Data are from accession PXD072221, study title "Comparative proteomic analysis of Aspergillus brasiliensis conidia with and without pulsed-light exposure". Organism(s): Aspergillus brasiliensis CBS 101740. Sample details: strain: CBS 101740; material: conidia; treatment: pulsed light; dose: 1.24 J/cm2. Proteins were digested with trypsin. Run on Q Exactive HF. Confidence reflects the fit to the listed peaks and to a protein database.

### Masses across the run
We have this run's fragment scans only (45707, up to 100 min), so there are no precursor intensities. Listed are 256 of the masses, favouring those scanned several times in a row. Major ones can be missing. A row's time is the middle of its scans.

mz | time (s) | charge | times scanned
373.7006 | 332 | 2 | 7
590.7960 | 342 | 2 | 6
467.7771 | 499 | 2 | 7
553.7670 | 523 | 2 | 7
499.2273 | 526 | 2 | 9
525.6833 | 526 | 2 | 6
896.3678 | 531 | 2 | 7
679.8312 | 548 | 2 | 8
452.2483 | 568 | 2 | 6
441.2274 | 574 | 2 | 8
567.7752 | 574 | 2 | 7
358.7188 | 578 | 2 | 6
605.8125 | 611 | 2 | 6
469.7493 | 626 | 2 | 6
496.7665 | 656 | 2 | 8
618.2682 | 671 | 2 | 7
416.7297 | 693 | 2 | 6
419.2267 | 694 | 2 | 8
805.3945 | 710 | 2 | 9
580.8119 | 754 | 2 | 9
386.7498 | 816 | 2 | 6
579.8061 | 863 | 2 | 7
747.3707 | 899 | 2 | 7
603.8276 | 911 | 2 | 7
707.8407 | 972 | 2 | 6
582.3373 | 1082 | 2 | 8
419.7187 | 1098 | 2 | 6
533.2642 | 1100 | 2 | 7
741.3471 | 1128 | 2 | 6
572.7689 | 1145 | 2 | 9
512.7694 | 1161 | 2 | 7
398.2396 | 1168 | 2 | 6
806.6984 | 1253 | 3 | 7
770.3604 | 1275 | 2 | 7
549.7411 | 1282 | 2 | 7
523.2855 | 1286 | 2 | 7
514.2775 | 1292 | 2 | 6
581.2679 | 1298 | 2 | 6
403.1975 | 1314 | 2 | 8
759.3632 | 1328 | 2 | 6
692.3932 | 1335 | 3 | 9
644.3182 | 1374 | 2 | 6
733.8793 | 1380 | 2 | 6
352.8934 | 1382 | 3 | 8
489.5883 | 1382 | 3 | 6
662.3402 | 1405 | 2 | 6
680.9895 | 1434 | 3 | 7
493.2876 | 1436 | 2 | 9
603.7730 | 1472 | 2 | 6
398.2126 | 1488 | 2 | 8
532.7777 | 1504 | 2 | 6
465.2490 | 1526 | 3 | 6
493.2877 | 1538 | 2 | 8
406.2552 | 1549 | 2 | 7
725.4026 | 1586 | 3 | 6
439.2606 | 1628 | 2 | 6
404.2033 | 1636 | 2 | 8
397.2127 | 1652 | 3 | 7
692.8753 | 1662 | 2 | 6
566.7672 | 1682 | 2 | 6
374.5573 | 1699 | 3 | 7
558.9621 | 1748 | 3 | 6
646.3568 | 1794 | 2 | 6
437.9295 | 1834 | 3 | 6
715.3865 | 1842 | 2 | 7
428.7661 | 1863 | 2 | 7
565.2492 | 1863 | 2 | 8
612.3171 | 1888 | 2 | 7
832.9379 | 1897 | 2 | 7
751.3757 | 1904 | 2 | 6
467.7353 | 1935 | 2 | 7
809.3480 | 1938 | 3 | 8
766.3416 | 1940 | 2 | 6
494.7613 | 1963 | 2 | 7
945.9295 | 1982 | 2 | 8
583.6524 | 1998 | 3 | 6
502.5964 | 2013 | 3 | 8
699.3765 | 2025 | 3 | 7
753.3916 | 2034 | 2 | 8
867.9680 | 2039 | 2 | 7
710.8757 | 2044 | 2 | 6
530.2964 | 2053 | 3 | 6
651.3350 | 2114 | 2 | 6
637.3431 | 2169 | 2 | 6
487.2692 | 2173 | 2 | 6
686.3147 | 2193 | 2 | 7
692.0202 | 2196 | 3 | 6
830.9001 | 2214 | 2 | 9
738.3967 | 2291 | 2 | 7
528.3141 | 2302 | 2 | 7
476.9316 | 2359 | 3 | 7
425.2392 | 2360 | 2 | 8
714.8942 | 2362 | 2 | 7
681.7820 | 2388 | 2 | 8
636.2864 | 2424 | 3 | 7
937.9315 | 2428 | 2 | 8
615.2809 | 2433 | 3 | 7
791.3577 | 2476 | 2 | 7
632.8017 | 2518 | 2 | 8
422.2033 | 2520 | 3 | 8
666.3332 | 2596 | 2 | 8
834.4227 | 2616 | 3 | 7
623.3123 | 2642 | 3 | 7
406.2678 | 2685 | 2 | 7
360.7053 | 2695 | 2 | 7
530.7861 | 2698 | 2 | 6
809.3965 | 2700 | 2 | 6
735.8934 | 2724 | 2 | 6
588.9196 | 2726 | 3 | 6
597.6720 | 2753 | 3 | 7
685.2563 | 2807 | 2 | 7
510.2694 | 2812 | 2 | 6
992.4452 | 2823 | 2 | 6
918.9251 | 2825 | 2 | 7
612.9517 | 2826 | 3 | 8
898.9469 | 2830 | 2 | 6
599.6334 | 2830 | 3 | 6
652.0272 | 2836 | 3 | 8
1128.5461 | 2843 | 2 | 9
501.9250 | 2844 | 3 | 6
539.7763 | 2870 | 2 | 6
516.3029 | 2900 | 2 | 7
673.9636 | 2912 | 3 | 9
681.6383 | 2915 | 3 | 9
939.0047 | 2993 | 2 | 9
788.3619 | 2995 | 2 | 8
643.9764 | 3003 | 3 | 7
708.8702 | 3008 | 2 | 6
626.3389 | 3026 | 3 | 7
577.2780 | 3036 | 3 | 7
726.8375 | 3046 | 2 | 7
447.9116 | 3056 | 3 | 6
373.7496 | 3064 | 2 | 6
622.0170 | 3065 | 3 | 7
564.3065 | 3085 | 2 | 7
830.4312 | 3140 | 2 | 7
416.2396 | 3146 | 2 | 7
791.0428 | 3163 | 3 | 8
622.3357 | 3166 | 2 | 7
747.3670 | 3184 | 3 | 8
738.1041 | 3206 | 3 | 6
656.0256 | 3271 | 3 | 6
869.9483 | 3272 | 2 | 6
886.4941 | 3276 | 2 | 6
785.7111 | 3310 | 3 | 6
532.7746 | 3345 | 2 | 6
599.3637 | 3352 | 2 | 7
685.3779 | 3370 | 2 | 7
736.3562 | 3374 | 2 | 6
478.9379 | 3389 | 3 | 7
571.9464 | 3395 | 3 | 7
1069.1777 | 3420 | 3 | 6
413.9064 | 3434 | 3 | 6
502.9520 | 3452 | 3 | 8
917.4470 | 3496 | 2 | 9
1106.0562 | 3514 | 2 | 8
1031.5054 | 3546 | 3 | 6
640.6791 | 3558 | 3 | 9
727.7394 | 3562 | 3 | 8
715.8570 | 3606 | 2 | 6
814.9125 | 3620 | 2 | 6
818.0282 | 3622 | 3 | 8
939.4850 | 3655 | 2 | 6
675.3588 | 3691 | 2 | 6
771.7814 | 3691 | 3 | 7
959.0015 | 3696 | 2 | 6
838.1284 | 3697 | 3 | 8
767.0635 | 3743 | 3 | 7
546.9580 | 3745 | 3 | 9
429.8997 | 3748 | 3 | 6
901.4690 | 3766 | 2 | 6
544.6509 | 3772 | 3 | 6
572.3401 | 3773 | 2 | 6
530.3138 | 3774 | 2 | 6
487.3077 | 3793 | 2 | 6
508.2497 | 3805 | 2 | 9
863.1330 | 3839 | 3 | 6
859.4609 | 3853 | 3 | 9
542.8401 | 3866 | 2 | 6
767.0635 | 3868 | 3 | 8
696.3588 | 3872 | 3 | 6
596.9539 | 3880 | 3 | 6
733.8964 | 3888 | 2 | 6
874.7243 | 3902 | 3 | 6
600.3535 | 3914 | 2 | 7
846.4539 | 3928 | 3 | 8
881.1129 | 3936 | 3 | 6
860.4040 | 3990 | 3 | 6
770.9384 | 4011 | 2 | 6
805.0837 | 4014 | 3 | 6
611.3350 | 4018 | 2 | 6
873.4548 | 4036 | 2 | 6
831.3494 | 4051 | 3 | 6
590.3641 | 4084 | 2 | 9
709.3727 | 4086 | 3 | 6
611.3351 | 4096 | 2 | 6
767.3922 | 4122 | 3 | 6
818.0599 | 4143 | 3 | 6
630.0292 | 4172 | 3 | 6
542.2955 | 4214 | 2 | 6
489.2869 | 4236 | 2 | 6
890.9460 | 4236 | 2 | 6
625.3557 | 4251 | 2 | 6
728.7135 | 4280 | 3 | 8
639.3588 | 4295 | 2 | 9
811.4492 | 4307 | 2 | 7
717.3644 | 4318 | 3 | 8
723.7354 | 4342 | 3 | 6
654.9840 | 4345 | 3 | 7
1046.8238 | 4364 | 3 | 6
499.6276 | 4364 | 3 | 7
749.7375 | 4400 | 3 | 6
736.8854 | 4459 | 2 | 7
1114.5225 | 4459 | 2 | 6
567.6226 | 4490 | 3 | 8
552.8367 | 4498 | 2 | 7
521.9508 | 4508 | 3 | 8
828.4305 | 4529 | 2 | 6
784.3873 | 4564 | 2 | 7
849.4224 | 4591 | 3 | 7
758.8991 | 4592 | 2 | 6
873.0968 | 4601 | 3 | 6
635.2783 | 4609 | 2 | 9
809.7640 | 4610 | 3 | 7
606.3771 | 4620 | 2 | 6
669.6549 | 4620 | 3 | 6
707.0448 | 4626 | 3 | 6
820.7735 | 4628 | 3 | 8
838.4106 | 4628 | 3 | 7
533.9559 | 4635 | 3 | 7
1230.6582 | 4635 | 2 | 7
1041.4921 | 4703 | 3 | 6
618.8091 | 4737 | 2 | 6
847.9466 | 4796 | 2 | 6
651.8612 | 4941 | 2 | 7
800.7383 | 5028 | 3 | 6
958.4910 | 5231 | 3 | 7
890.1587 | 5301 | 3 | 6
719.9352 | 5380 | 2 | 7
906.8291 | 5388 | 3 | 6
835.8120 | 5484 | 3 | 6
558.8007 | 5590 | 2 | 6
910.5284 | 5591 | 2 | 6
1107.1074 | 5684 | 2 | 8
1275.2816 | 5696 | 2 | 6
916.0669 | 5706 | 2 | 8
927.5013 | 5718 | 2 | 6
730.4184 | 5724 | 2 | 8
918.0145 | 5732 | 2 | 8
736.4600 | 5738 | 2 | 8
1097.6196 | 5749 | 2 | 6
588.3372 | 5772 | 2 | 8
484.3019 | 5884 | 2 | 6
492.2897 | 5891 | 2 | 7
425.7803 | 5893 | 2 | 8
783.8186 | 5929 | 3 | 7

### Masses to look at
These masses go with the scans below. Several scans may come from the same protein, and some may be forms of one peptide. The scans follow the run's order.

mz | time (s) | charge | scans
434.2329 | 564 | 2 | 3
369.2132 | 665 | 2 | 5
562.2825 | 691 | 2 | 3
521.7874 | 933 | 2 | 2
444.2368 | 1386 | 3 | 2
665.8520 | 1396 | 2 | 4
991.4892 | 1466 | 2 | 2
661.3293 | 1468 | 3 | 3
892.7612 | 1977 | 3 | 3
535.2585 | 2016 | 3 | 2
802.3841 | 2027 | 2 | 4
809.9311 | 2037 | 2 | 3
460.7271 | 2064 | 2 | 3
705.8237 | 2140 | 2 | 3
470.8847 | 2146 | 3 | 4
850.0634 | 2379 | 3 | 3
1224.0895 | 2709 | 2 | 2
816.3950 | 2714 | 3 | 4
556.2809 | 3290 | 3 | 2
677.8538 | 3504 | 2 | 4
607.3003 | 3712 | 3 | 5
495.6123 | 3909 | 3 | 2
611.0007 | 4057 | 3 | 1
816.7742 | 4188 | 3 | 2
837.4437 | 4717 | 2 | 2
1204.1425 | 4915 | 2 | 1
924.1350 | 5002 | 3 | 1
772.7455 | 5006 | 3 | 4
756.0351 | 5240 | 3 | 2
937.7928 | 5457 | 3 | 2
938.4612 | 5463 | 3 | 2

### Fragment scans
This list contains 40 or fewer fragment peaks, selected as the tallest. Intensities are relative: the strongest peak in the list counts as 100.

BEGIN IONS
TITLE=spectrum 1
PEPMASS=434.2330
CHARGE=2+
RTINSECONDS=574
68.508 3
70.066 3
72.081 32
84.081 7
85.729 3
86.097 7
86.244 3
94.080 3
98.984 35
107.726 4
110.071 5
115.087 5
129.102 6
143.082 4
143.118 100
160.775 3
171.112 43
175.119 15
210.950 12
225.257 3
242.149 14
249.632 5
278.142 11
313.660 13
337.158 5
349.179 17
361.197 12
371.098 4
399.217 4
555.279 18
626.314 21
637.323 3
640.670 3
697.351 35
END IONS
Potential peptides:
1) AVAAGHWR (confidence 99%)
From: Nephrocystin 3-like N-terminal domain-containing protein (ASPBRDRAFT_211648, A0A1L9U3L0)
Fragment ions: a2+ 143.118; b2+ 171.112; y6+ 697.351; imm. V 72.081; y5+ 626.314; y4+ 555.279; y6++ 349.179; y1+ 175.119; b3+ 242.149; y5++ 313.660; y2+ 361.197; y4++ 278.142; imm. H 110.071; int AA-CO 115.087; int AA 143.082

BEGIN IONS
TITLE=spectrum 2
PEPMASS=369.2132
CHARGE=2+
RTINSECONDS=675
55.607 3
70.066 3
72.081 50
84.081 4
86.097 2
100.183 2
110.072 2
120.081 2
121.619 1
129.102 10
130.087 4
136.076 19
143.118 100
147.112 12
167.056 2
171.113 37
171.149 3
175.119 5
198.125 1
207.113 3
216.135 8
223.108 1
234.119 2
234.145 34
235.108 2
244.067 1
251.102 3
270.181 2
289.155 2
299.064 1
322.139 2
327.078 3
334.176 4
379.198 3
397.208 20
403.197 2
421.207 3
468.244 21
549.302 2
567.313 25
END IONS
Potential peptides:
1) AVVAYSK (confidence 99%)
From: Nephrocystin 3-like N-terminal domain-containing protein (ASPBRDRAFT_211648, A0A1L9U3L0)
Fragment ions: a2+ 143.118; imm. V 72.081; b2+ 171.113; y2+ 234.145; y5+ 567.313; y4+ 468.244; y3+ 397.208; imm. Y 136.076; y1+ 147.112; y1-H2O+ 129.102; y2-H2O+ 216.135; imm. K-NH3 84.081; int VAY 334.176; y1-NH3+ 130.087; int AY-CO 207.113; int YS 251.102; int VAYS 421.207; y3-H2O+ 379.198; int AYS 322.139; b3+ 270.181; int AY 235.108; y5-H2O+ 549.302; int YS-CO 223.108

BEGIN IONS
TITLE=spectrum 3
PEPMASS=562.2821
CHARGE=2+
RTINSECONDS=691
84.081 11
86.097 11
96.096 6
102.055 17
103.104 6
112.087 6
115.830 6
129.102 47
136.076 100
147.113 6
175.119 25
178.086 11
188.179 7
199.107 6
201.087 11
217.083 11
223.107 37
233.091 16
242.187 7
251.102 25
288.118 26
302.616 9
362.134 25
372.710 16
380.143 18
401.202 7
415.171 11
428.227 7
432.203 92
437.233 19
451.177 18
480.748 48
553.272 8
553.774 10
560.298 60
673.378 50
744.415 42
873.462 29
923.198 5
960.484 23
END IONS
Potential peptides:
1) YSEALKPC[Carbamidomethyl]R (confidence 99%)
From: Nephrocystin 3-like N-terminal domain-containing protein (ASPBRDRAFT_211648, A0A1L9U3L0)
Fragment ions: imm. Y 136.076; y3+ 432.203; y4+ 560.298; y5+ 673.378; y8++ 480.748; y6+ 744.415; a2+ 223.107; y7+ 873.462; int SEA 288.118; b2+ 251.102; b3-H2O+ 362.134; y1+ 175.119; y8+ 960.484; y7++ 437.233; b3+ 380.143; b4+ 451.177; imm. E 102.055; y6++ 372.710; b2-H2O+ 233.091; imm. L/I 86.097; imm. K-NH3 84.081; int SE 217.083; int EA 201.087; y3-NH3+ 415.171; precursor-NH3++ 553.774; precursor-H2O++ 553.272; y7-H2O++ 428.227; int SEAL 401.202; int LK 242.187; imm. R-NH3 112.087

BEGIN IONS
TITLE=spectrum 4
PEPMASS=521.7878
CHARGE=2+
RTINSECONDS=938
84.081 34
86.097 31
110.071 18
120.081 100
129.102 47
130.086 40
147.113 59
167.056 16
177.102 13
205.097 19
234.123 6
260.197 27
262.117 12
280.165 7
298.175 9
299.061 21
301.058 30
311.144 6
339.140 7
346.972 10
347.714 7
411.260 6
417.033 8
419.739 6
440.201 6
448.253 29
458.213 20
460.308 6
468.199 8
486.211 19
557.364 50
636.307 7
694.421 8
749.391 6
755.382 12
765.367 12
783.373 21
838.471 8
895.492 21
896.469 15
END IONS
Potential peptides:
1) FGGSHPTVLK (confidence 99%)
From: Nephrocystin 3-like N-terminal domain-containing protein (ASPBRDRAFT_211648, A0A1L9U3L0)
Fragment ions: imm. F 120.081; y1+ 147.113; y5+ 557.364; y1-H2O+ 129.102; y1-NH3+ 130.086; imm. K-NH3 84.081; imm. L/I 86.097; y9++ 448.253; y2+ 260.197; y9+ 895.492; b8+ 783.373; a5+ 458.213; b5+ 486.211; b2+ 205.097; imm. H 110.071; b9+ 896.469; a2+ 177.102; a8+ 755.382; b8-H2O+ 765.367; b3+ 262.117; int PTV 298.175; y6+ 694.421; b5-H2O+ 468.199; y8+ 838.471; int PTV-H2O 280.165; int GGSH 339.140; y6++ 347.714; int PTVL 411.260; y8++ 419.739; a3+ 234.123; y4+ 460.308

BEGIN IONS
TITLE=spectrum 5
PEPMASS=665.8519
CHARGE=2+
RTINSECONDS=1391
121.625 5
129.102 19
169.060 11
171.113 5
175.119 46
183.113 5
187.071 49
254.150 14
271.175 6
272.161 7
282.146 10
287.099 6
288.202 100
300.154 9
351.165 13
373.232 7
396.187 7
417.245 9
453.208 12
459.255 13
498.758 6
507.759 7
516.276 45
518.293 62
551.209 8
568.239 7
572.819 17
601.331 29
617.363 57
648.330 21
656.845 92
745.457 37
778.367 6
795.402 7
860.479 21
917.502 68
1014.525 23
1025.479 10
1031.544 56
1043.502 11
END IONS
Potential peptides:
1) EGLNGDKVTEIR (confidence 99%)
From: Nephrocystin 3-like N-terminal domain-containing protein (ASPBRDRAFT_211648, A0A1L9U3L0)
Fragment ions: y2+ 288.202; precursor-H2O++ 656.845; y8+ 917.502; y4+ 518.293; y5+ 617.363; y9+ 1031.544; b2+ 187.071; y1+ 175.119; y9++ 516.276; y6+ 745.457; y11++ 601.331; y9-NH3+ 1014.525; y7+ 860.479; y10++ 572.819; y8++ 459.255; b5-H2O+ 453.208; b2-H2O+ 169.060; b10+ 1043.502; b10-H2O+ 1025.479; b3-H2O+ 282.146; b3+ 300.154; y3+ 417.245; y6++ 373.232; a3+ 272.161; b4-H2O+ 396.187; b8-H2O+ 795.402; y9-NH3++ 507.759; b6-H2O+ 568.239; int NGD 287.099; y2-NH3+ 271.175; int GL 171.113

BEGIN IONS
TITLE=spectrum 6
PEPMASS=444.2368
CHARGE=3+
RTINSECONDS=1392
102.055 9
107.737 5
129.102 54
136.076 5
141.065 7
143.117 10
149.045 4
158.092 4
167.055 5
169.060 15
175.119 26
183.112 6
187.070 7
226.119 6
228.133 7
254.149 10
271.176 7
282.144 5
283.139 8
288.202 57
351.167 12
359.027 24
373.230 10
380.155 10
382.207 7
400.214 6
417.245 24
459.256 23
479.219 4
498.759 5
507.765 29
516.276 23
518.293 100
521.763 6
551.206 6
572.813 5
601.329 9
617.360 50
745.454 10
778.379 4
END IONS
The same neutral mass as scan 5, at another charge and at about the same time. Recurring here: that scan's y4+, y5+, y6+, y6++, y8++, y9++, y10++ and y11++.
Potential peptides:
1) EGLNGDKVTEIR (confidence 99%)
From: Nephrocystin 3-like N-terminal domain-containing protein (ASPBRDRAFT_211648, A0A1L9U3L0)
Fragment ions: y4+ 518.293; y2+ 288.202; y5+ 617.360; y9-NH3++ 507.765; y1+ 175.119; y3+ 417.245; y8++ 459.256; y9++ 516.276; b2-H2O+ 169.060; y6+ 745.454; y6++ 373.230; y11++ 601.329; a1+ 102.055; y2-NH3+ 271.176; int LN 228.133; b2+ 187.070; y3-NH3+ 400.214; b3-H2O+ 282.144; y10++ 572.813; y1-NH3+ 158.092

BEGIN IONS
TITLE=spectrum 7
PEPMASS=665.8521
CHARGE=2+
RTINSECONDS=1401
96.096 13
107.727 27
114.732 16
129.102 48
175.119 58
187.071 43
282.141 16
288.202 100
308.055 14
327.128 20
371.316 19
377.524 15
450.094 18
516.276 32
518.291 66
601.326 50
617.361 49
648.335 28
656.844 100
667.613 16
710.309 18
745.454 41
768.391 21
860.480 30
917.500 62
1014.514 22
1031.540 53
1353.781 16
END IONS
The same precursor as scan 5 and at about the same time. The peaks in common include that scan's y4+, y5+, y6+, y7+, y8+, y9+, y9++ and y11++.
Potential peptides:
1) EGLNGDKVTEIR (confidence 99%)
From: Nephrocystin 3-like N-terminal domain-containing protein (ASPBRDRAFT_211648, A0A1L9U3L0)
Fragment ions: y2+ 288.202; precursor-H2O++ 656.844; y4+ 518.291; y8+ 917.500; y1+ 175.119; y9+ 1031.540; y11++ 601.326; y5+ 617.361; b2+ 187.071; y6+ 745.454; y9++ 516.276; y7+ 860.480; y9-NH3+ 1014.514; b3-H2O+ 282.141

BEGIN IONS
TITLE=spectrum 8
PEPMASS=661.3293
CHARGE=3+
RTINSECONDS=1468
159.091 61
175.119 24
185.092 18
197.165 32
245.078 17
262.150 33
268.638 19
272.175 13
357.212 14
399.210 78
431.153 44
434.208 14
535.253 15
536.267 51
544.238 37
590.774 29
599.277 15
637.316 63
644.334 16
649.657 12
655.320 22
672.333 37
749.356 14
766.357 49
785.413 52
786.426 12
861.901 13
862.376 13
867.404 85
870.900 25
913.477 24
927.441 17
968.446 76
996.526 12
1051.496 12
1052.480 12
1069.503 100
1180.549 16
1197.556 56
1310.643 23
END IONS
Potential peptides:
1) KIDEWLQTTTETHHSR (confidence 99%)
From: Nephrocystin 3-like N-terminal domain-containing protein (ASPBRDRAFT_211648, A0A1L9U3L0)
Fragment ions: y9+ 1069.503; y7+ 867.404; y3+ 399.210; y8+ 968.446; y5+ 637.316; imm. W 159.091; y10+ 1197.556; b6+ 785.413; y4+ 536.267; y6+ 766.357; int DEW 431.153; int IDEW 544.238; b5+ 672.333; y2+ 262.150; y10-NH3++ 590.774; y14++ 870.900; b7+ 913.477; y1+ 175.119; y11+ 1310.643; precursor-H2O+++ 655.320; y4++ 268.638; y15++ 927.441; int DE 245.078; y10++ 599.277; y9++ 535.253; y7++ 434.208; b3+ 357.212; y14-H2O++ 861.901; y14-NH3++ 862.376; y9-NH3+ 1052.480; y9-H2O+ 1051.496

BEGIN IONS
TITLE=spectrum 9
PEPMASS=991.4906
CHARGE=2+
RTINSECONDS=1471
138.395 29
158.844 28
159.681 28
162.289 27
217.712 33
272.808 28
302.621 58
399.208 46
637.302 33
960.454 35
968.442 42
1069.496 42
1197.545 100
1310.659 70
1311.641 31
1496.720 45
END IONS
Same neutral mass as scan 8, in a different charge state and at about the same time. The peaks in common include scan 8's y3+, y5+, y8+, y9+, y10+ and y11+.
Potential peptides:
1) KIDEWLQTTTETHHSR (confidence 90%)
From: Nephrocystin 3-like N-terminal domain-containing protein (ASPBRDRAFT_211648, A0A1L9U3L0)
Fragment ions: y10+ 1197.545; y11+ 1310.659; y3+ 399.208; y12+ 1496.720; y8+ 968.442; y9+ 1069.496; y5+ 637.302

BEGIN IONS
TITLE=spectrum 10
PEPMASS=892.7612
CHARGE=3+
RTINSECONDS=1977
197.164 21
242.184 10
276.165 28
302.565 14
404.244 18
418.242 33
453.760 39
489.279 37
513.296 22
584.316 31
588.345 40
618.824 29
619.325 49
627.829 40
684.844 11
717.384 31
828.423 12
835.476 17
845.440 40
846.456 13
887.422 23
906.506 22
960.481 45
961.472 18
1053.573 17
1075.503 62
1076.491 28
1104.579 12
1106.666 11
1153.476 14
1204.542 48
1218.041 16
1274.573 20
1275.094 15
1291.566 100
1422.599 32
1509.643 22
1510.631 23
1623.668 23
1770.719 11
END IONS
Potential peptides:
1) KILQQSHAFNSMSEDDQEVNVTR (confidence 99%)
From: Nephrocystin 3-like N-terminal domain-containing protein (ASPBRDRAFT_211648, A0A1L9U3L0)
Fragment ions: y11+ 1291.566; y9+ 1075.503; b11-NH3++ 619.325; y10+ 1204.542; y8+ 960.481; y7+ 845.440; b11++ 627.829; y5+ 588.345; b8++ 453.760; y4+ 489.279; b7++ 418.242; y12+ 1422.599; y6+ 717.384; b10++ 584.316; b11-H2O++ 618.824; y2+ 276.165; y14+ 1623.668; y13+ 1509.643; b8+ 906.506; y22++ 1274.573; b7+ 835.476; b9+ 1053.573; y21++ 1218.041; y7-NH3+ 828.423; b12-NH3++ 684.844; y15+ 1770.719; b2+ 242.184

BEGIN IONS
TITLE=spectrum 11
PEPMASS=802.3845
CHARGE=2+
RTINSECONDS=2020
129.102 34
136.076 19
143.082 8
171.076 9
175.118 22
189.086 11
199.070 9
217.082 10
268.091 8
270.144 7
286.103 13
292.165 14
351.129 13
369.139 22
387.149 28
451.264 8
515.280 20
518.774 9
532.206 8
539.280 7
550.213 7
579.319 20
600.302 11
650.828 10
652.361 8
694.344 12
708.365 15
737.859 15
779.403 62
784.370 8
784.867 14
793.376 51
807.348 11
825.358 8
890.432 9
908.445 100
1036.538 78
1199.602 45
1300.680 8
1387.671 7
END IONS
Potential peptides:
1) ESSTYKEAEQYIR (confidence 99%)
From: Nephrocystin 3-like N-terminal domain-containing protein (ASPBRDRAFT_211648, A0A1L9U3L0)
Fragment ions: y7+ 908.445; y8+ 1036.538; y6+ 779.403; precursor-H2O++ 793.376; y9+ 1199.602; b4-H2O+ 387.149; y1+ 175.118; y4+ 579.319; imm. Y 136.076; y5+ 708.365; y12++ 737.859; int YK 292.165; b3-H2O+ 286.103; y11++ 694.344; a2+ 189.086; y9++ 600.302; b7-H2O+ 807.348; y10++ 650.828; b2+ 217.082; b2-H2O+ 199.070; y8++ 518.774; y7-H2O+ 890.432; y3+ 451.264; b7+ 825.358; y11+ 1387.671; b5-H2O+ 550.213

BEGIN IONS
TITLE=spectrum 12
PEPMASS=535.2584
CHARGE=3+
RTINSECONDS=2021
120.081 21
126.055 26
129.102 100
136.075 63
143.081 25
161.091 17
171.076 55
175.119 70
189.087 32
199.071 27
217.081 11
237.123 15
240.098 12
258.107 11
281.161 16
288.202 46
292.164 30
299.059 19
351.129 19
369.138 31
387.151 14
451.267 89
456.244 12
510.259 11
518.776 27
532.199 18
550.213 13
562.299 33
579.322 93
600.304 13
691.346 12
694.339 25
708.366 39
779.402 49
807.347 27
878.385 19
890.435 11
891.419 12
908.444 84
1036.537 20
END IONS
The same neutral mass as scan 11, in a different charge state and at about the same time. Shared peaks include scan 11's y4+, y5+, y6+, y7+, y8+, y8++, y9++ and y11++.
Potential peptides:
1) ESSTYKEAEQYIR (confidence 99%)
From: Nephrocystin 3-like N-terminal domain-containing protein (ASPBRDRAFT_211648, A0A1L9U3L0)
Fragment ions: y4+ 579.322; y3+ 451.267; y7+ 908.444; y1+ 175.119; imm. Y 136.075; y6+ 779.402; y2+ 288.202; y5+ 708.366; y4-NH3+ 562.299; a2+ 189.087; int YK 292.164; b7-H2O+ 807.347; y8++ 518.776; b2-H2O+ 199.071; y11++ 694.339; y8+ 1036.537; b8-H2O+ 878.385; b4-H2O+ 387.151; b5-H2O+ 550.213; y9++ 600.304; int EQ-H2O 240.098; y7-NH3+ 891.419; y7-H2O+ 890.435; int EQ 258.107; y8-NH3++ 510.259; b2+ 217.081

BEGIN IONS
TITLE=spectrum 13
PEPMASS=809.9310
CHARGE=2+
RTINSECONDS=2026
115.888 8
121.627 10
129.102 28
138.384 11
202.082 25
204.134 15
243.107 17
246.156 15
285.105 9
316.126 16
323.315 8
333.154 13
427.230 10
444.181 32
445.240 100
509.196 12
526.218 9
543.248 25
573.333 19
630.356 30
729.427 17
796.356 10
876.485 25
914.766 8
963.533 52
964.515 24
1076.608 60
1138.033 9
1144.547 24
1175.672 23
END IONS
Potential peptides:
1) SNNQVLSFVGKPGSGK (confidence 99%)
From: Nephrocystin 3-like N-terminal domain-containing protein (ASPBRDRAFT_211648, A0A1L9U3L0)
Fragment ions: y5+ 445.240; y11+ 1076.608; y10+ 963.533; b4+ 444.181; y7+ 630.356; y1-H2O+ 129.102; y9+ 876.485; b5+ 543.248; b2+ 202.082; y12+ 1175.672; y6+ 573.333; y8+ 729.427; int NQ 243.107; b3+ 316.126; y2+ 204.134; y5-H2O+ 427.230; b5-NH3+ 526.218

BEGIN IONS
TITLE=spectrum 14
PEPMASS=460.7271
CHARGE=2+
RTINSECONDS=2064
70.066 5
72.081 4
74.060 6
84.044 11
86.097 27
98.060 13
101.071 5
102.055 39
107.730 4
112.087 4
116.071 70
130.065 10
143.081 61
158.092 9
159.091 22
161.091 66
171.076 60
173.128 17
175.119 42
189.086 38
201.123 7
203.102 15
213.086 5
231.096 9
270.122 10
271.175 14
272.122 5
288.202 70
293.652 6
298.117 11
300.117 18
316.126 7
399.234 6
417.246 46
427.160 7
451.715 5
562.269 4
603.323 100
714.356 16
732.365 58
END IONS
Potential peptides:
1) STEWELR (confidence 99%)
From: Nephrocystin 3-like N-terminal domain-containing protein (ASPBRDRAFT_211648, A0A1L9U3L0)
Fragment ions: y4+ 603.323; y2+ 288.202; a2+ 161.091; b2-H2O+ 171.076; y5+ 732.365; y3+ 417.246; y1+ 175.119; imm. E 102.055; b2+ 189.086; imm. L/I 86.097; imm. W 159.091; b3-H2O+ 300.117; y5-H2O+ 714.356; int TE-CO 203.102; y2-NH3+ 271.175; int EW-H2O 298.117; imm. E-H2O 84.044; int TE 231.096; y1-NH3+ 158.092; int EW 316.126; imm. T 74.060; y4-NH3++ 293.652; y3-H2O+ 399.234; int TE-H2O 213.086; imm. R-NH3 112.087

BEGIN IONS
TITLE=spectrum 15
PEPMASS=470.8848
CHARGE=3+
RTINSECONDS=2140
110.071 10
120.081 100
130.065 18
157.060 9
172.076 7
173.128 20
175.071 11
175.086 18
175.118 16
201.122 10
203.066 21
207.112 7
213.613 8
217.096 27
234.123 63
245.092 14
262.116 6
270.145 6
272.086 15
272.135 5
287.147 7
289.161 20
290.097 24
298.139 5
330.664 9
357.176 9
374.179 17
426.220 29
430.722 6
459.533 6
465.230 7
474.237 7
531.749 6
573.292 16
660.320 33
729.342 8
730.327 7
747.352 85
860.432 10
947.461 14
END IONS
Potential peptides:
1) NFSDSLSSFHNR (confidence 99%)
From: Nephrocystin 3-like N-terminal domain-containing protein (ASPBRDRAFT_211648, A0A1L9U3L0)
Fragment ions: imm. F 120.081; y6+ 747.352; a2+ 234.123; y5+ 660.320; y3+ 426.220; int SDS 290.097; int SD 203.066; int SL-CO 173.128; y2+ 289.161; y6++ 374.179; y1+ 175.118; y4+ 573.292; int SDS-H2O 272.086; b2-NH3+ 245.092; y8+ 947.461; int SS 175.071; y7+ 860.432; int SL 201.122; imm. H 110.071; y5++ 330.664; int SS-H2O 157.060; y3++ 213.613; y6-H2O+ 729.342; y8++ 474.237; y8-H2O++ 465.230; y4++ 287.147; y6-NH3+ 730.327; y7++ 430.722; b2+ 262.116; y9++ 531.749; y2-NH3+ 272.135

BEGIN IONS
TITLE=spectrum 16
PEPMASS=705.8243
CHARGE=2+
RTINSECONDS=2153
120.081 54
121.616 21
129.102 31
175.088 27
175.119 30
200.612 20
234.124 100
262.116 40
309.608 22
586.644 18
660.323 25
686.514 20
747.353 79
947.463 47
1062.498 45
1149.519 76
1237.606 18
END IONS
The same neutral mass as scan 15, in a different charge state and at about the same time. Shared peaks include that scan's b2+, y1+, y5+, y6+ and y8+.
Potential peptides:
1) NFSDSLSSFHNR (confidence 99%)
From: Nephrocystin 3-like N-terminal domain-containing protein (ASPBRDRAFT_211648, A0A1L9U3L0)
Fragment ions: a2+ 234.124; y6+ 747.353; y10+ 1149.519; imm. F 120.081; y8+ 947.463; y9+ 1062.498; b2+ 262.116; y1+ 175.119; y5+ 660.323

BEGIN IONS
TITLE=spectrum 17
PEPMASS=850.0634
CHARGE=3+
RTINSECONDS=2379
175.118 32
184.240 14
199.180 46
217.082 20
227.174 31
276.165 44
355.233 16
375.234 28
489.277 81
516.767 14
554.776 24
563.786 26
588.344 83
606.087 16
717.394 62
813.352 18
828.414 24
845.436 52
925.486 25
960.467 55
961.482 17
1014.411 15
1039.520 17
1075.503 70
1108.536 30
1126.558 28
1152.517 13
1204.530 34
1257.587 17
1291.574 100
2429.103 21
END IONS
Relative to scan 10, this peptide measures about 128.09 Da lighter. The peaks in common include that scan's y4+, y5+, y6+, y7+, y8+, y9+, y10+ and y11+. Shifted by that mass, divided by the ion's charge: that scan's b9+ to 925.486 (b8+ here), b11++ to 563.786 (b10++ here).
Potential peptides:
1) ILQQSHAFNSMSEDDQEVNVTR (confidence 99%)
From: Nephrocystin 3-like N-terminal domain-containing protein (ASPBRDRAFT_211648, A0A1L9U3L0)
Fragment ions: y11+ 1291.574; y5+ 588.344; y4+ 489.277; y9+ 1075.503; y6+ 717.394; y8+ 960.467; y7+ 845.436; a2+ 199.180; y2+ 276.165; y10+ 1204.530; y1+ 175.118; b2+ 227.174; b10-H2O+ 1108.536; y3+ 375.234; b10+ 1126.558; b10++ 563.786; b8+ 925.486; b10-H2O++ 554.776; y7-NH3+ 828.414; int SE 217.082; b11+ 1257.587; b9+ 1039.520; b3+ 355.233; y20-H2O++ 1152.517

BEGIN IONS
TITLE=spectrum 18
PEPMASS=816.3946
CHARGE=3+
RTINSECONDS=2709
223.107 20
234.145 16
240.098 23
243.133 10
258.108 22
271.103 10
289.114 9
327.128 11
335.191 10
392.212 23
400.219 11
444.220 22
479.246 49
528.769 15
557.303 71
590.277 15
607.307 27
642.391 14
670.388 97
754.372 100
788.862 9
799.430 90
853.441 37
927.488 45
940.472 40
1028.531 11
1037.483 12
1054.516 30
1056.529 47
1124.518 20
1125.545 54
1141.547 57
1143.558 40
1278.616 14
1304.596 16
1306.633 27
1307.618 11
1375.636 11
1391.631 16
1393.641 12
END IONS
Potential peptides:
1) RASEILEQESYSNSVFQSGTSK (confidence 99%)
From: Nephrocystin 3-like N-terminal domain-containing protein (ASPBRDRAFT_211648, A0A1L9U3L0)
Fragment ions: y7+ 754.372; b6+ 670.388; b7+ 799.430; b5+ 557.303; y11+ 1141.547; b10-H2O+ 1125.545; y5+ 479.246; b9+ 1056.529; b8+ 927.488; b10+ 1143.558; y9+ 940.472; y8+ 853.441; y10+ 1054.516; b11+ 1306.633; y6+ 607.307; int EQ-H2O 240.098; y4+ 392.212; int EQ 258.108; b4+ 444.220; y11-NH3+ 1124.518; y13+ 1391.631; y2+ 234.145; b9++ 528.769; y6-NH3+ 590.277; a6+ 642.391; y10-NH3+ 1037.483; b7++ 400.219; b12-H2O+ 1375.636; a9+ 1028.531; int SNS-H2O 271.103; int EI 243.133; y3+ 335.191; int SNS 289.114; b14-H2O++ 788.862

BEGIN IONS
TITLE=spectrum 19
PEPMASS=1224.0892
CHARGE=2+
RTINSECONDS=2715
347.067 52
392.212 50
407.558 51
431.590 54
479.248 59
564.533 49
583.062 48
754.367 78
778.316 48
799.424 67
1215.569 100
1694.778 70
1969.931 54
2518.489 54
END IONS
The same neutral mass as scan 18, at another charge and at about the same time. The peaks in common include that scan's b7+, y4+, y5+ and y7+.
Potential peptides:
1) RASEILEQESYSNSVFQSGTSK (confidence 60%)
From: Nephrocystin 3-like N-terminal domain-containing protein (ASPBRDRAFT_211648, A0A1L9U3L0), if the peptide is right
Fragment ions: precursor-NH3++ 1215.569; y7+ 754.367; b7+ 799.424; y5+ 479.248; y4+ 392.212

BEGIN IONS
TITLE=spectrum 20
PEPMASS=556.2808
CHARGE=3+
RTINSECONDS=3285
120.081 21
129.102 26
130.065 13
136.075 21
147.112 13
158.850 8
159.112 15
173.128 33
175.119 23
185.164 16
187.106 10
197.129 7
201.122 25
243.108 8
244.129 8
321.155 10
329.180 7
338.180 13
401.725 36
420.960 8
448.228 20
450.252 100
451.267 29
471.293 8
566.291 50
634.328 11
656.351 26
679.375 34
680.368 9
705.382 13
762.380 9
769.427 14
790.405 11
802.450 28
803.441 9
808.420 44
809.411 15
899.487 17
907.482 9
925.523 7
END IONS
Potential peptides:
1) SLQNSETVEIDIYR (confidence 99%)
From: Nephrocystin 3-like N-terminal domain-containing protein (ASPBRDRAFT_211648, A0A1L9U3L0)
Fragment ions: y4+ 566.291; y6+ 808.420; y5+ 679.375; a2+ 173.128; y3+ 451.267; b2+ 201.122; y1+ 175.119; imm. Y 136.075; y2+ 338.180; y13++ 790.405; y2-NH3+ 321.155; y7+ 907.482; b3+ 329.180

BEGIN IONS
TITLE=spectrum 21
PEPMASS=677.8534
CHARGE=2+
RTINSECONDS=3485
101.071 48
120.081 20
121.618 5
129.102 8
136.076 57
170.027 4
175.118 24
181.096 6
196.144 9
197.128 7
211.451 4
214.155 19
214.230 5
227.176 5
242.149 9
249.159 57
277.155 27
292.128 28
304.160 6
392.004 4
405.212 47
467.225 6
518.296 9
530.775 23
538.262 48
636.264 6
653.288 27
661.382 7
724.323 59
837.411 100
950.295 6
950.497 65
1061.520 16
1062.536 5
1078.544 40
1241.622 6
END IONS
Potential peptides:
1) LYQILADAYER (confidence 99%)
From: Nephrocystin 3-like N-terminal domain-containing protein (ASPBRDRAFT_211648, A0A1L9U3L0)
Fragment ions: y7+ 837.411; y8+ 950.497; y6+ 724.323; imm. Y 136.076; a2+ 249.159; y4+ 538.262; imm. Q 101.071; b3+ 405.212; y9+ 1078.544; int YQ 292.128; y5+ 653.288; b2+ 277.155; y1+ 175.118; y9-H2O++ 530.775; int QI-CO 214.155; y9-NH3+ 1061.520; int QI 242.149; b4+ 518.296; y3+ 467.225; y5-NH3+ 636.264; y2+ 304.160; y10+ 1241.622; int IL 227.176

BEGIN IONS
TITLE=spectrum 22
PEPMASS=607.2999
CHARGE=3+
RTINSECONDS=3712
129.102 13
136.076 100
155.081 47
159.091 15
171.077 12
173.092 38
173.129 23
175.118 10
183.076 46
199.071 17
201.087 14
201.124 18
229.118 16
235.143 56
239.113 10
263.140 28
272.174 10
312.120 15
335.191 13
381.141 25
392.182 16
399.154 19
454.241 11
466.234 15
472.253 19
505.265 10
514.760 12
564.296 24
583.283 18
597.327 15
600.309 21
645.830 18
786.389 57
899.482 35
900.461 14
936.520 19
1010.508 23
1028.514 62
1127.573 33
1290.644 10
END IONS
Potential peptides:
1) EAESLYVELWQHTSK (confidence 99%)
From: Nephrocystin 3-like N-terminal domain-containing protein (ASPBRDRAFT_211648, A0A1L9U3L0)
Fragment ions: imm. Y 136.076; y8+ 1028.514; y6+ 786.389; int YV-CO 235.143; b2-H2O+ 183.076; a2+ 173.092; y7+ 899.482; y9+ 1127.573; int YV 263.140; y9++ 564.296; y8-H2O+ 1010.508; int SL-CO 173.129; y5+ 600.309; b4-H2O+ 399.154; y4+ 472.253; y5-NH3+ 583.283; y10++ 645.830; int SL 201.124; int YVE 392.182; int VE 229.118; b3-H2O+ 312.120; imm. W 159.091; b2+ 201.087; y3+ 335.191; y1-H2O+ 129.102; y8++ 514.760; y4-H2O+ 454.241; y10+ 1290.644; int HT 239.113; int LYVE 505.265

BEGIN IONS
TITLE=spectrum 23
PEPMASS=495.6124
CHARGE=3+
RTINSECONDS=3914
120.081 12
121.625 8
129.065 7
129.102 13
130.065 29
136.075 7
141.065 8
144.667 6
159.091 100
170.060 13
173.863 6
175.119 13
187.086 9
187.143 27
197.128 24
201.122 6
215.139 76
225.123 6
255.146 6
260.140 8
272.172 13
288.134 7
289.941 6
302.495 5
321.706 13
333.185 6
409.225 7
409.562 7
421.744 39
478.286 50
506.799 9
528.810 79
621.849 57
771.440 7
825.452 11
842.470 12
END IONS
Potential peptides:
1) ELWTLAELTRPR (confidence 99%)
From: Nephrocystin 3-like N-terminal domain-containing protein (ASPBRDRAFT_211648, A0A1L9U3L0)
Fragment ions: imm. W 159.091; y9++ 528.810; a2+ 215.139; y10++ 621.849; y8++ 478.286; y7++ 421.744; y1+ 175.119; y5++ 321.706; y2+ 272.172; y7+ 842.470; y7-NH3+ 825.452; int WT-CO 260.140; y6+ 771.440; int WT 288.134; b2-H2O+ 225.123; y2-NH3+ 255.146

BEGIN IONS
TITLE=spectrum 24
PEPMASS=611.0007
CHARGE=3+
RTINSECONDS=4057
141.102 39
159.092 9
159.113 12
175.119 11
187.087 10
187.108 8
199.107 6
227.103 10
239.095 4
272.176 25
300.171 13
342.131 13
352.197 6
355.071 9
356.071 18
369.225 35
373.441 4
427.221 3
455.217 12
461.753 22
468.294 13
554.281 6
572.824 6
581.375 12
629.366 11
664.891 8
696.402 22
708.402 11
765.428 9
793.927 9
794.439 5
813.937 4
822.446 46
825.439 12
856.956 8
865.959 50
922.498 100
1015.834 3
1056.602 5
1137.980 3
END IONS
Potential peptides:
1) VSGGNSALAEVVNSLTRR via the M+1 peak (confidence 99%)
From: Nephrocystin 3-like N-terminal domain-containing protein (ASPBRDRAFT_211648, A0A1L9U3L0)
Fragment ions: y17++ 865.959; y16++ 822.446; a2+ 159.113; y13++ 708.402; y1+ 175.119; y11++ 629.366; y15++ 793.927; y14++ 765.428; b2+ 187.108; y12++ 664.891; y17-H2O++ 856.956; y10++ 572.824; y16-NH3++ 813.937

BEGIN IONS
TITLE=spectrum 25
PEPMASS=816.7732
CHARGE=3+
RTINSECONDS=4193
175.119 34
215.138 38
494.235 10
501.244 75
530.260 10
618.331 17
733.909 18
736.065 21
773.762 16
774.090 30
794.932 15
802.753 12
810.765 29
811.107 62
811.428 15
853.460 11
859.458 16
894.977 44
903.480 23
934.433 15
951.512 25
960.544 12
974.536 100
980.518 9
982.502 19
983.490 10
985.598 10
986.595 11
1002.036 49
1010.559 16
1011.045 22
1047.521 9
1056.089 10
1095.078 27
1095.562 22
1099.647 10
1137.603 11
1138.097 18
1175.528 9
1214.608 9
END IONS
Compared with scan 23, this peptide measures about 963.48 Da heavier. The peaks in common include that scan's y1+. Shifted by that mass, divided by the ion's charge: that scan's y7++ to 903.480 (y15++ here), y9++ to 1010.559 (y17++ here).
Potential peptides:
1) ELWTLAELTRPRPVAVDYYR (confidence 90%)
From: Nephrocystin 3-like N-terminal domain-containing protein (ASPBRDRAFT_211648, A0A1L9U3L0)
Fragment ions: b17++ 974.536; y3+ 501.244; precursor-NH3+++ 811.107; y17-NH3++ 1002.036; y15-NH3++ 894.977; a2+ 215.138; y1+ 175.119; y19+++ iso1 774.090; precursor-H2O+++ 810.765; y18-NH3++ 1095.078; y16-NH3++ 951.512; y15++ 903.480; y18+++ 736.065; y8+ 982.502; b19++ iso1 1138.097; b12++ 733.909; y10++ 618.331; y17++ 1010.559; y19+++ 773.762; y14-NH3++ 859.458; y13-NH3++ 794.932; b19++ 1137.603; b4+ 530.260

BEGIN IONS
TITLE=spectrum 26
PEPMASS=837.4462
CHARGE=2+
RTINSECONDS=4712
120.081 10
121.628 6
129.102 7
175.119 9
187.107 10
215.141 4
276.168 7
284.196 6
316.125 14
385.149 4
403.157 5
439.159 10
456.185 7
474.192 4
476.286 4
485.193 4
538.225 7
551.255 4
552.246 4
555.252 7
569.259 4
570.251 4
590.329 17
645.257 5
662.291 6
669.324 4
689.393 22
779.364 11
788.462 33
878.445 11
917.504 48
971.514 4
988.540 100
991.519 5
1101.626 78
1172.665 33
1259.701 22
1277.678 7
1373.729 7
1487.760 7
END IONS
Potential peptides:
1) VSGGNSALAEVVNSLTR (confidence 99%)
From: Nephrocystin 3-like N-terminal domain-containing protein (ASPBRDRAFT_211648, A0A1L9U3L0)
Fragment ions: y9+ 988.540; y10+ 1101.626; y8+ 917.504; y11+ 1172.665; y7+ 788.462; y6+ 689.393; y12+ 1259.701; y5+ 590.329; int SGGN 316.125; b2+ 187.107; y1+ 175.119; b7-H2O+ 555.252; y15+ 1487.760; y13+ 1373.729; y2+ 276.168; b8-NH3+ 669.324; b6-NH3+ 485.193; y4+ 476.286; int LT 215.141; y9-NH3+ 971.514

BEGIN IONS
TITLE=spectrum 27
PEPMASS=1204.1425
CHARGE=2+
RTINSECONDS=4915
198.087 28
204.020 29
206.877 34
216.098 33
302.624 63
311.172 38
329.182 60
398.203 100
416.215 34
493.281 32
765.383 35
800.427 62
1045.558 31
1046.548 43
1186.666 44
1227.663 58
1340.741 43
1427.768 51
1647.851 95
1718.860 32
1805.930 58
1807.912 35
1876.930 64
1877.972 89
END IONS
Potential peptides:
1) SIQSIASAGYSITNLVSQTLHSK via the M+2 peak (confidence 90%)
From: Nephrocystin 3-like N-terminal domain-containing protein (ASPBRDRAFT_211648, A0A1L9U3L0)
Fragment ions: b4-H2O+ 398.203; y15+ 1647.851; y18+ 1876.930; y7+ 800.427; b3+ 329.182; y17+ 1805.930; y11+ 1227.663; y13+ 1427.768; y12+ 1340.741; b3-H2O+ 311.172; b4+ 416.215; int QS 216.098; int QS-H2O 198.087

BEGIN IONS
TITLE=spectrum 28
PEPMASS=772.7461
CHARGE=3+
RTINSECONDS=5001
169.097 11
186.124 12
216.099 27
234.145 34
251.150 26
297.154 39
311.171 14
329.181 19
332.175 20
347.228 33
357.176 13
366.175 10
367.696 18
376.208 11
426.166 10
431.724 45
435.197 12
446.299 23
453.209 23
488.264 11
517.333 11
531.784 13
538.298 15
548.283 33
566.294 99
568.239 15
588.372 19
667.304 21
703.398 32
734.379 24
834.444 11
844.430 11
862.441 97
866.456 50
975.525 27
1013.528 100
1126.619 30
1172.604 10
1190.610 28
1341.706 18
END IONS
Potential peptides:
1) IHDSLPAQISQIFYDAAVISK (confidence 99%)
From: Nephrocystin 3-like N-terminal domain-containing protein (ASPBRDRAFT_211648, A0A1L9U3L0)
Fragment ions: y9+ 1013.528; b5+ 566.294; b8+ 862.441; y8+ 866.456; b8++ 431.724; int PAQ 297.154; y2+ 234.145; b5-H2O+ 548.283; y3+ 347.228; y7+ 703.398; y10+ 1126.619; b11+ 1190.610; int SQ 216.099; b9+ 975.525; b2+ 251.150; b7+ 734.379; b4+ 453.209; y4+ 446.299; b6++ 332.175; y6+ 588.372; int QIS 329.181; y12+ 1341.706; b7++ 367.696; a5+ 538.298; int QIS-H2O 311.171; b10++ 531.784; int DAAV 357.176; b4-H2O+ 435.197; int PA 169.097; b9++ 488.264; a8+ 834.444; b8-H2O+ 844.430; y5+ 517.333; b3+ 366.175; b11-H2O+ 1172.604; int FYD 426.166

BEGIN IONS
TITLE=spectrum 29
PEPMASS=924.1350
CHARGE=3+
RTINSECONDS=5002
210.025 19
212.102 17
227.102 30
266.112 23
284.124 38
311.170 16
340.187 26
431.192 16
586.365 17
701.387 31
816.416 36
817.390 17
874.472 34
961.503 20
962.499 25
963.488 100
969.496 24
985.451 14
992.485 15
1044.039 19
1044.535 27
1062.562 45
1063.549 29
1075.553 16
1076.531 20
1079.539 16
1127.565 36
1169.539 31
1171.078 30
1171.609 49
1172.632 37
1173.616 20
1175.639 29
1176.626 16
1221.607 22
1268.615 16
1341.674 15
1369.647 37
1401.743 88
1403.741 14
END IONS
Potential peptides: unidentified

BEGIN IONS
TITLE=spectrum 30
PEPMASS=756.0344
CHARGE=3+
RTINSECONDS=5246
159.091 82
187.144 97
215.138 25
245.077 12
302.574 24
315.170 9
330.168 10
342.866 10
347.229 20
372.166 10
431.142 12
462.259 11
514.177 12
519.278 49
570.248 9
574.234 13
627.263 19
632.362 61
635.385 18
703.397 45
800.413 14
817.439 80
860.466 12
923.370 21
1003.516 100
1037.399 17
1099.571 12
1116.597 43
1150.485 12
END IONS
Potential peptides:
1) TIDEDAYDNILWNALGDSLK (confidence 99%)
From: Nephrocystin 3-like N-terminal domain-containing protein (ASPBRDRAFT_211648, A0A1L9U3L0)
Fragment ions: y9+ 1003.516; a2+ 187.144; imm. W 159.091; y8+ 817.439; y6+ 632.362; y5+ 519.278; y7+ 703.397; y10+ 1116.597; b2+ 215.138; b8+ 923.370; y3+ 347.229; b6-H2O+ 627.263; b9+ 1037.399; y8-NH3+ 800.413; b5+ 574.234; y10-NH3+ 1099.571; b10+ 1150.485; int DEDA 431.142; int DE 245.077; y4+ 462.259; b3+ 330.168; int WNA 372.166

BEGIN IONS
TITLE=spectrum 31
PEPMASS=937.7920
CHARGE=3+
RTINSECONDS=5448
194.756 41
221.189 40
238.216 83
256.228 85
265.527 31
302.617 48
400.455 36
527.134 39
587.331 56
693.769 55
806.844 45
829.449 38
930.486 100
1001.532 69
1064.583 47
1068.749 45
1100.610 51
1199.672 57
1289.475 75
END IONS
Potential peptides:
1) DSETC[Carbamidomethyl]HPDAFEPLLVVATELLNQGR (confidence 90%)
From: Nephrocystin 3-like N-terminal domain-containing protein (ASPBRDRAFT_211648, A0A1L9U3L0)
Fragment ions: y8+ 930.486; b11+ 1289.475; y9+ 1001.532; y11+ 1199.672; y5+ 587.331; b12++ 693.769; y10+ 1100.610; b14++ 806.844; y7+ 829.449

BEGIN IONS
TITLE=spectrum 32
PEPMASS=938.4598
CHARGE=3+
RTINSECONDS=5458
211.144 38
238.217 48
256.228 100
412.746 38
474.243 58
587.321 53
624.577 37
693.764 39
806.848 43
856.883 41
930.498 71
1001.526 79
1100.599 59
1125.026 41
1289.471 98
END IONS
Potential peptides:
1) DSETC[Carbamidomethyl]HPDAFEPLLVVATELLNQGR via the M+2 peak (confidence 90%)
From: Nephrocystin 3-like N-terminal domain-containing protein (ASPBRDRAFT_211648, A0A1L9U3L0)
Fragment ions: b11+ 1289.471; y9+ 1001.526; y8+ 930.498; y10+ 1100.599; y4+ 474.243; y5+ 587.321; b14++ 806.848; b12++ 693.764; int PL 211.144

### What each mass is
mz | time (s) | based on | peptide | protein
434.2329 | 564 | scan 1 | AVAAGHWR | Nephrocystin 3-like N-terminal domain-containing protein (A0A1L9U3L0)
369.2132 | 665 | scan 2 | AVVAYSK | Nephrocystin 3-like N-terminal domain-containing protein (A0A1L9U3L0)
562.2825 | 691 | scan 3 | YSEALKPC[Carbamidomethyl]R | Nephrocystin 3-like N-terminal domain-containing protein (A0A1L9U3L0)
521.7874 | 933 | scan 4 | FGGSHPTVLK | Nephrocystin 3-like N-terminal domain-containing protein (A0A1L9U3L0)
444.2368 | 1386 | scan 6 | EGLNGDKVTEIR | Nephrocystin 3-like N-terminal domain-containing protein (A0A1L9U3L0)
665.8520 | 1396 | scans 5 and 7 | EGLNGDKVTEIR | Nephrocystin 3-like N-terminal domain-containing protein (A0A1L9U3L0)
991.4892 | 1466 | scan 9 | KIDEWLQTTTETHHSR | Nephrocystin 3-like N-terminal domain-containing protein (A0A1L9U3L0)
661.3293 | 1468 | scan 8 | KIDEWLQTTTETHHSR | Nephrocystin 3-like N-terminal domain-containing protein (A0A1L9U3L0)
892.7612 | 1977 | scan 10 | KILQQSHAFNSMSEDDQEVNVTR | Nephrocystin 3-like N-terminal domain-containing protein (A0A1L9U3L0)
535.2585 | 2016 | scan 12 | ESSTYKEAEQYIR | Nephrocystin 3-like N-terminal domain-containing protein (A0A1L9U3L0)
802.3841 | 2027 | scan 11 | ESSTYKEAEQYIR | Nephrocystin 3-like N-terminal domain-containing protein (A0A1L9U3L0)
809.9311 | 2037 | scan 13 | SNNQVLSFVGKPGSGK | Nephrocystin 3-like N-terminal domain-containing protein (A0A1L9U3L0)
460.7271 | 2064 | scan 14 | STEWELR | Nephrocystin 3-like N-terminal domain-containing protein (A0A1L9U3L0)
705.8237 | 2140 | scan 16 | NFSDSLSSFHNR | Nephrocystin 3-like N-terminal domain-containing protein (A0A1L9U3L0)
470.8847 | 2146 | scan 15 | NFSDSLSSFHNR | Nephrocystin 3-like N-terminal domain-containing protein (A0A1L9U3L0)
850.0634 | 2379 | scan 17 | ILQQSHAFNSMSEDDQEVNVTR | Nephrocystin 3-like N-terminal domain-containing protein (A0A1L9U3L0)
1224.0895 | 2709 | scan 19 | RASEILEQESYSNSVFQSGTSK (uncertain) | Nephrocystin 3-like N-terminal domain-containing protein (A0A1L9U3L0), if the peptide is right
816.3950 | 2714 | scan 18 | RASEILEQESYSNSVFQSGTSK | Nephrocystin 3-like N-terminal domain-containing protein (A0A1L9U3L0)
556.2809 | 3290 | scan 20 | SLQNSETVEIDIYR | Nephrocystin 3-like N-terminal domain-containing protein (A0A1L9U3L0)
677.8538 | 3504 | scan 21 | LYQILADAYER | Nephrocystin 3-like N-terminal domain-containing protein (A0A1L9U3L0)
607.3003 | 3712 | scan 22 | EAESLYVELWQHTSK | Nephrocystin 3-like N-terminal domain-containing protein (A0A1L9U3L0)
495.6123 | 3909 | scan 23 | ELWTLAELTRPR | Nephrocystin 3-like N-terminal domain-containing protein (A0A1L9U3L0)
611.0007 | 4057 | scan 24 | VSGGNSALAEVVNSLTRR via the M+1 peak | Nephrocystin 3-like N-terminal domain-containing protein (A0A1L9U3L0)
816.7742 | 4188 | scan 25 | ELWTLAELTRPRPVAVDYYR | Nephrocystin 3-like N-terminal domain-containing protein (A0A1L9U3L0)
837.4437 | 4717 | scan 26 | VSGGNSALAEVVNSLTR | Nephrocystin 3-like N-terminal domain-containing protein (A0A1L9U3L0)
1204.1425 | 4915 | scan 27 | SIQSIASAGYSITNLVSQTLHSK via the M+2 peak | Nephrocystin 3-like N-terminal domain-containing protein (A0A1L9U3L0)
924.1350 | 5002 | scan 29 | not assigned | -
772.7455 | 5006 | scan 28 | IHDSLPAQISQIFYDAAVISK | Nephrocystin 3-like N-terminal domain-containing protein (A0A1L9U3L0)
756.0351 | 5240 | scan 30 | TIDEDAYDNILWNALGDSLK | Nephrocystin 3-like N-terminal domain-containing protein (A0A1L9U3L0)
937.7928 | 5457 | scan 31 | DSETC[Carbamidomethyl]HPDAFEPLLVVATELLNQGR | Nephrocystin 3-like N-terminal domain-containing protein (A0A1L9U3L0)
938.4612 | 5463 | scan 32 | DSETC[Carbamidomethyl]HPDAFEPLLVVATELLNQGR via the M+2 peak | Nephrocystin 3-like N-terminal domain-containing protein (A0A1L9U3L0)

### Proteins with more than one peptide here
- Scans 1, 2, 3, 4, 5, 6, 7, 8, 9, 10, 11, 12, 13, 14, 15, 16, 17, 18, 20, 21, 22, 23, 24, 25, 26, 27, 28, 30, 31 and 32: 24 peptides of Nephrocystin 3-like N-terminal domain-containing protein (ASPBRDRAFT_211648, A0A1L9U3L0). These scans cover residues 27-48, 54-71, 216-241, 257-268, 313-328, 386-396, 400-419, 495-517, 550-572, 795-815, 895-910, 966-988, 995-1001, 1005-1011, 1077-1089, 1255-1284 and 1293-1326 of its 2059 residues. Scan 19 may belong here too.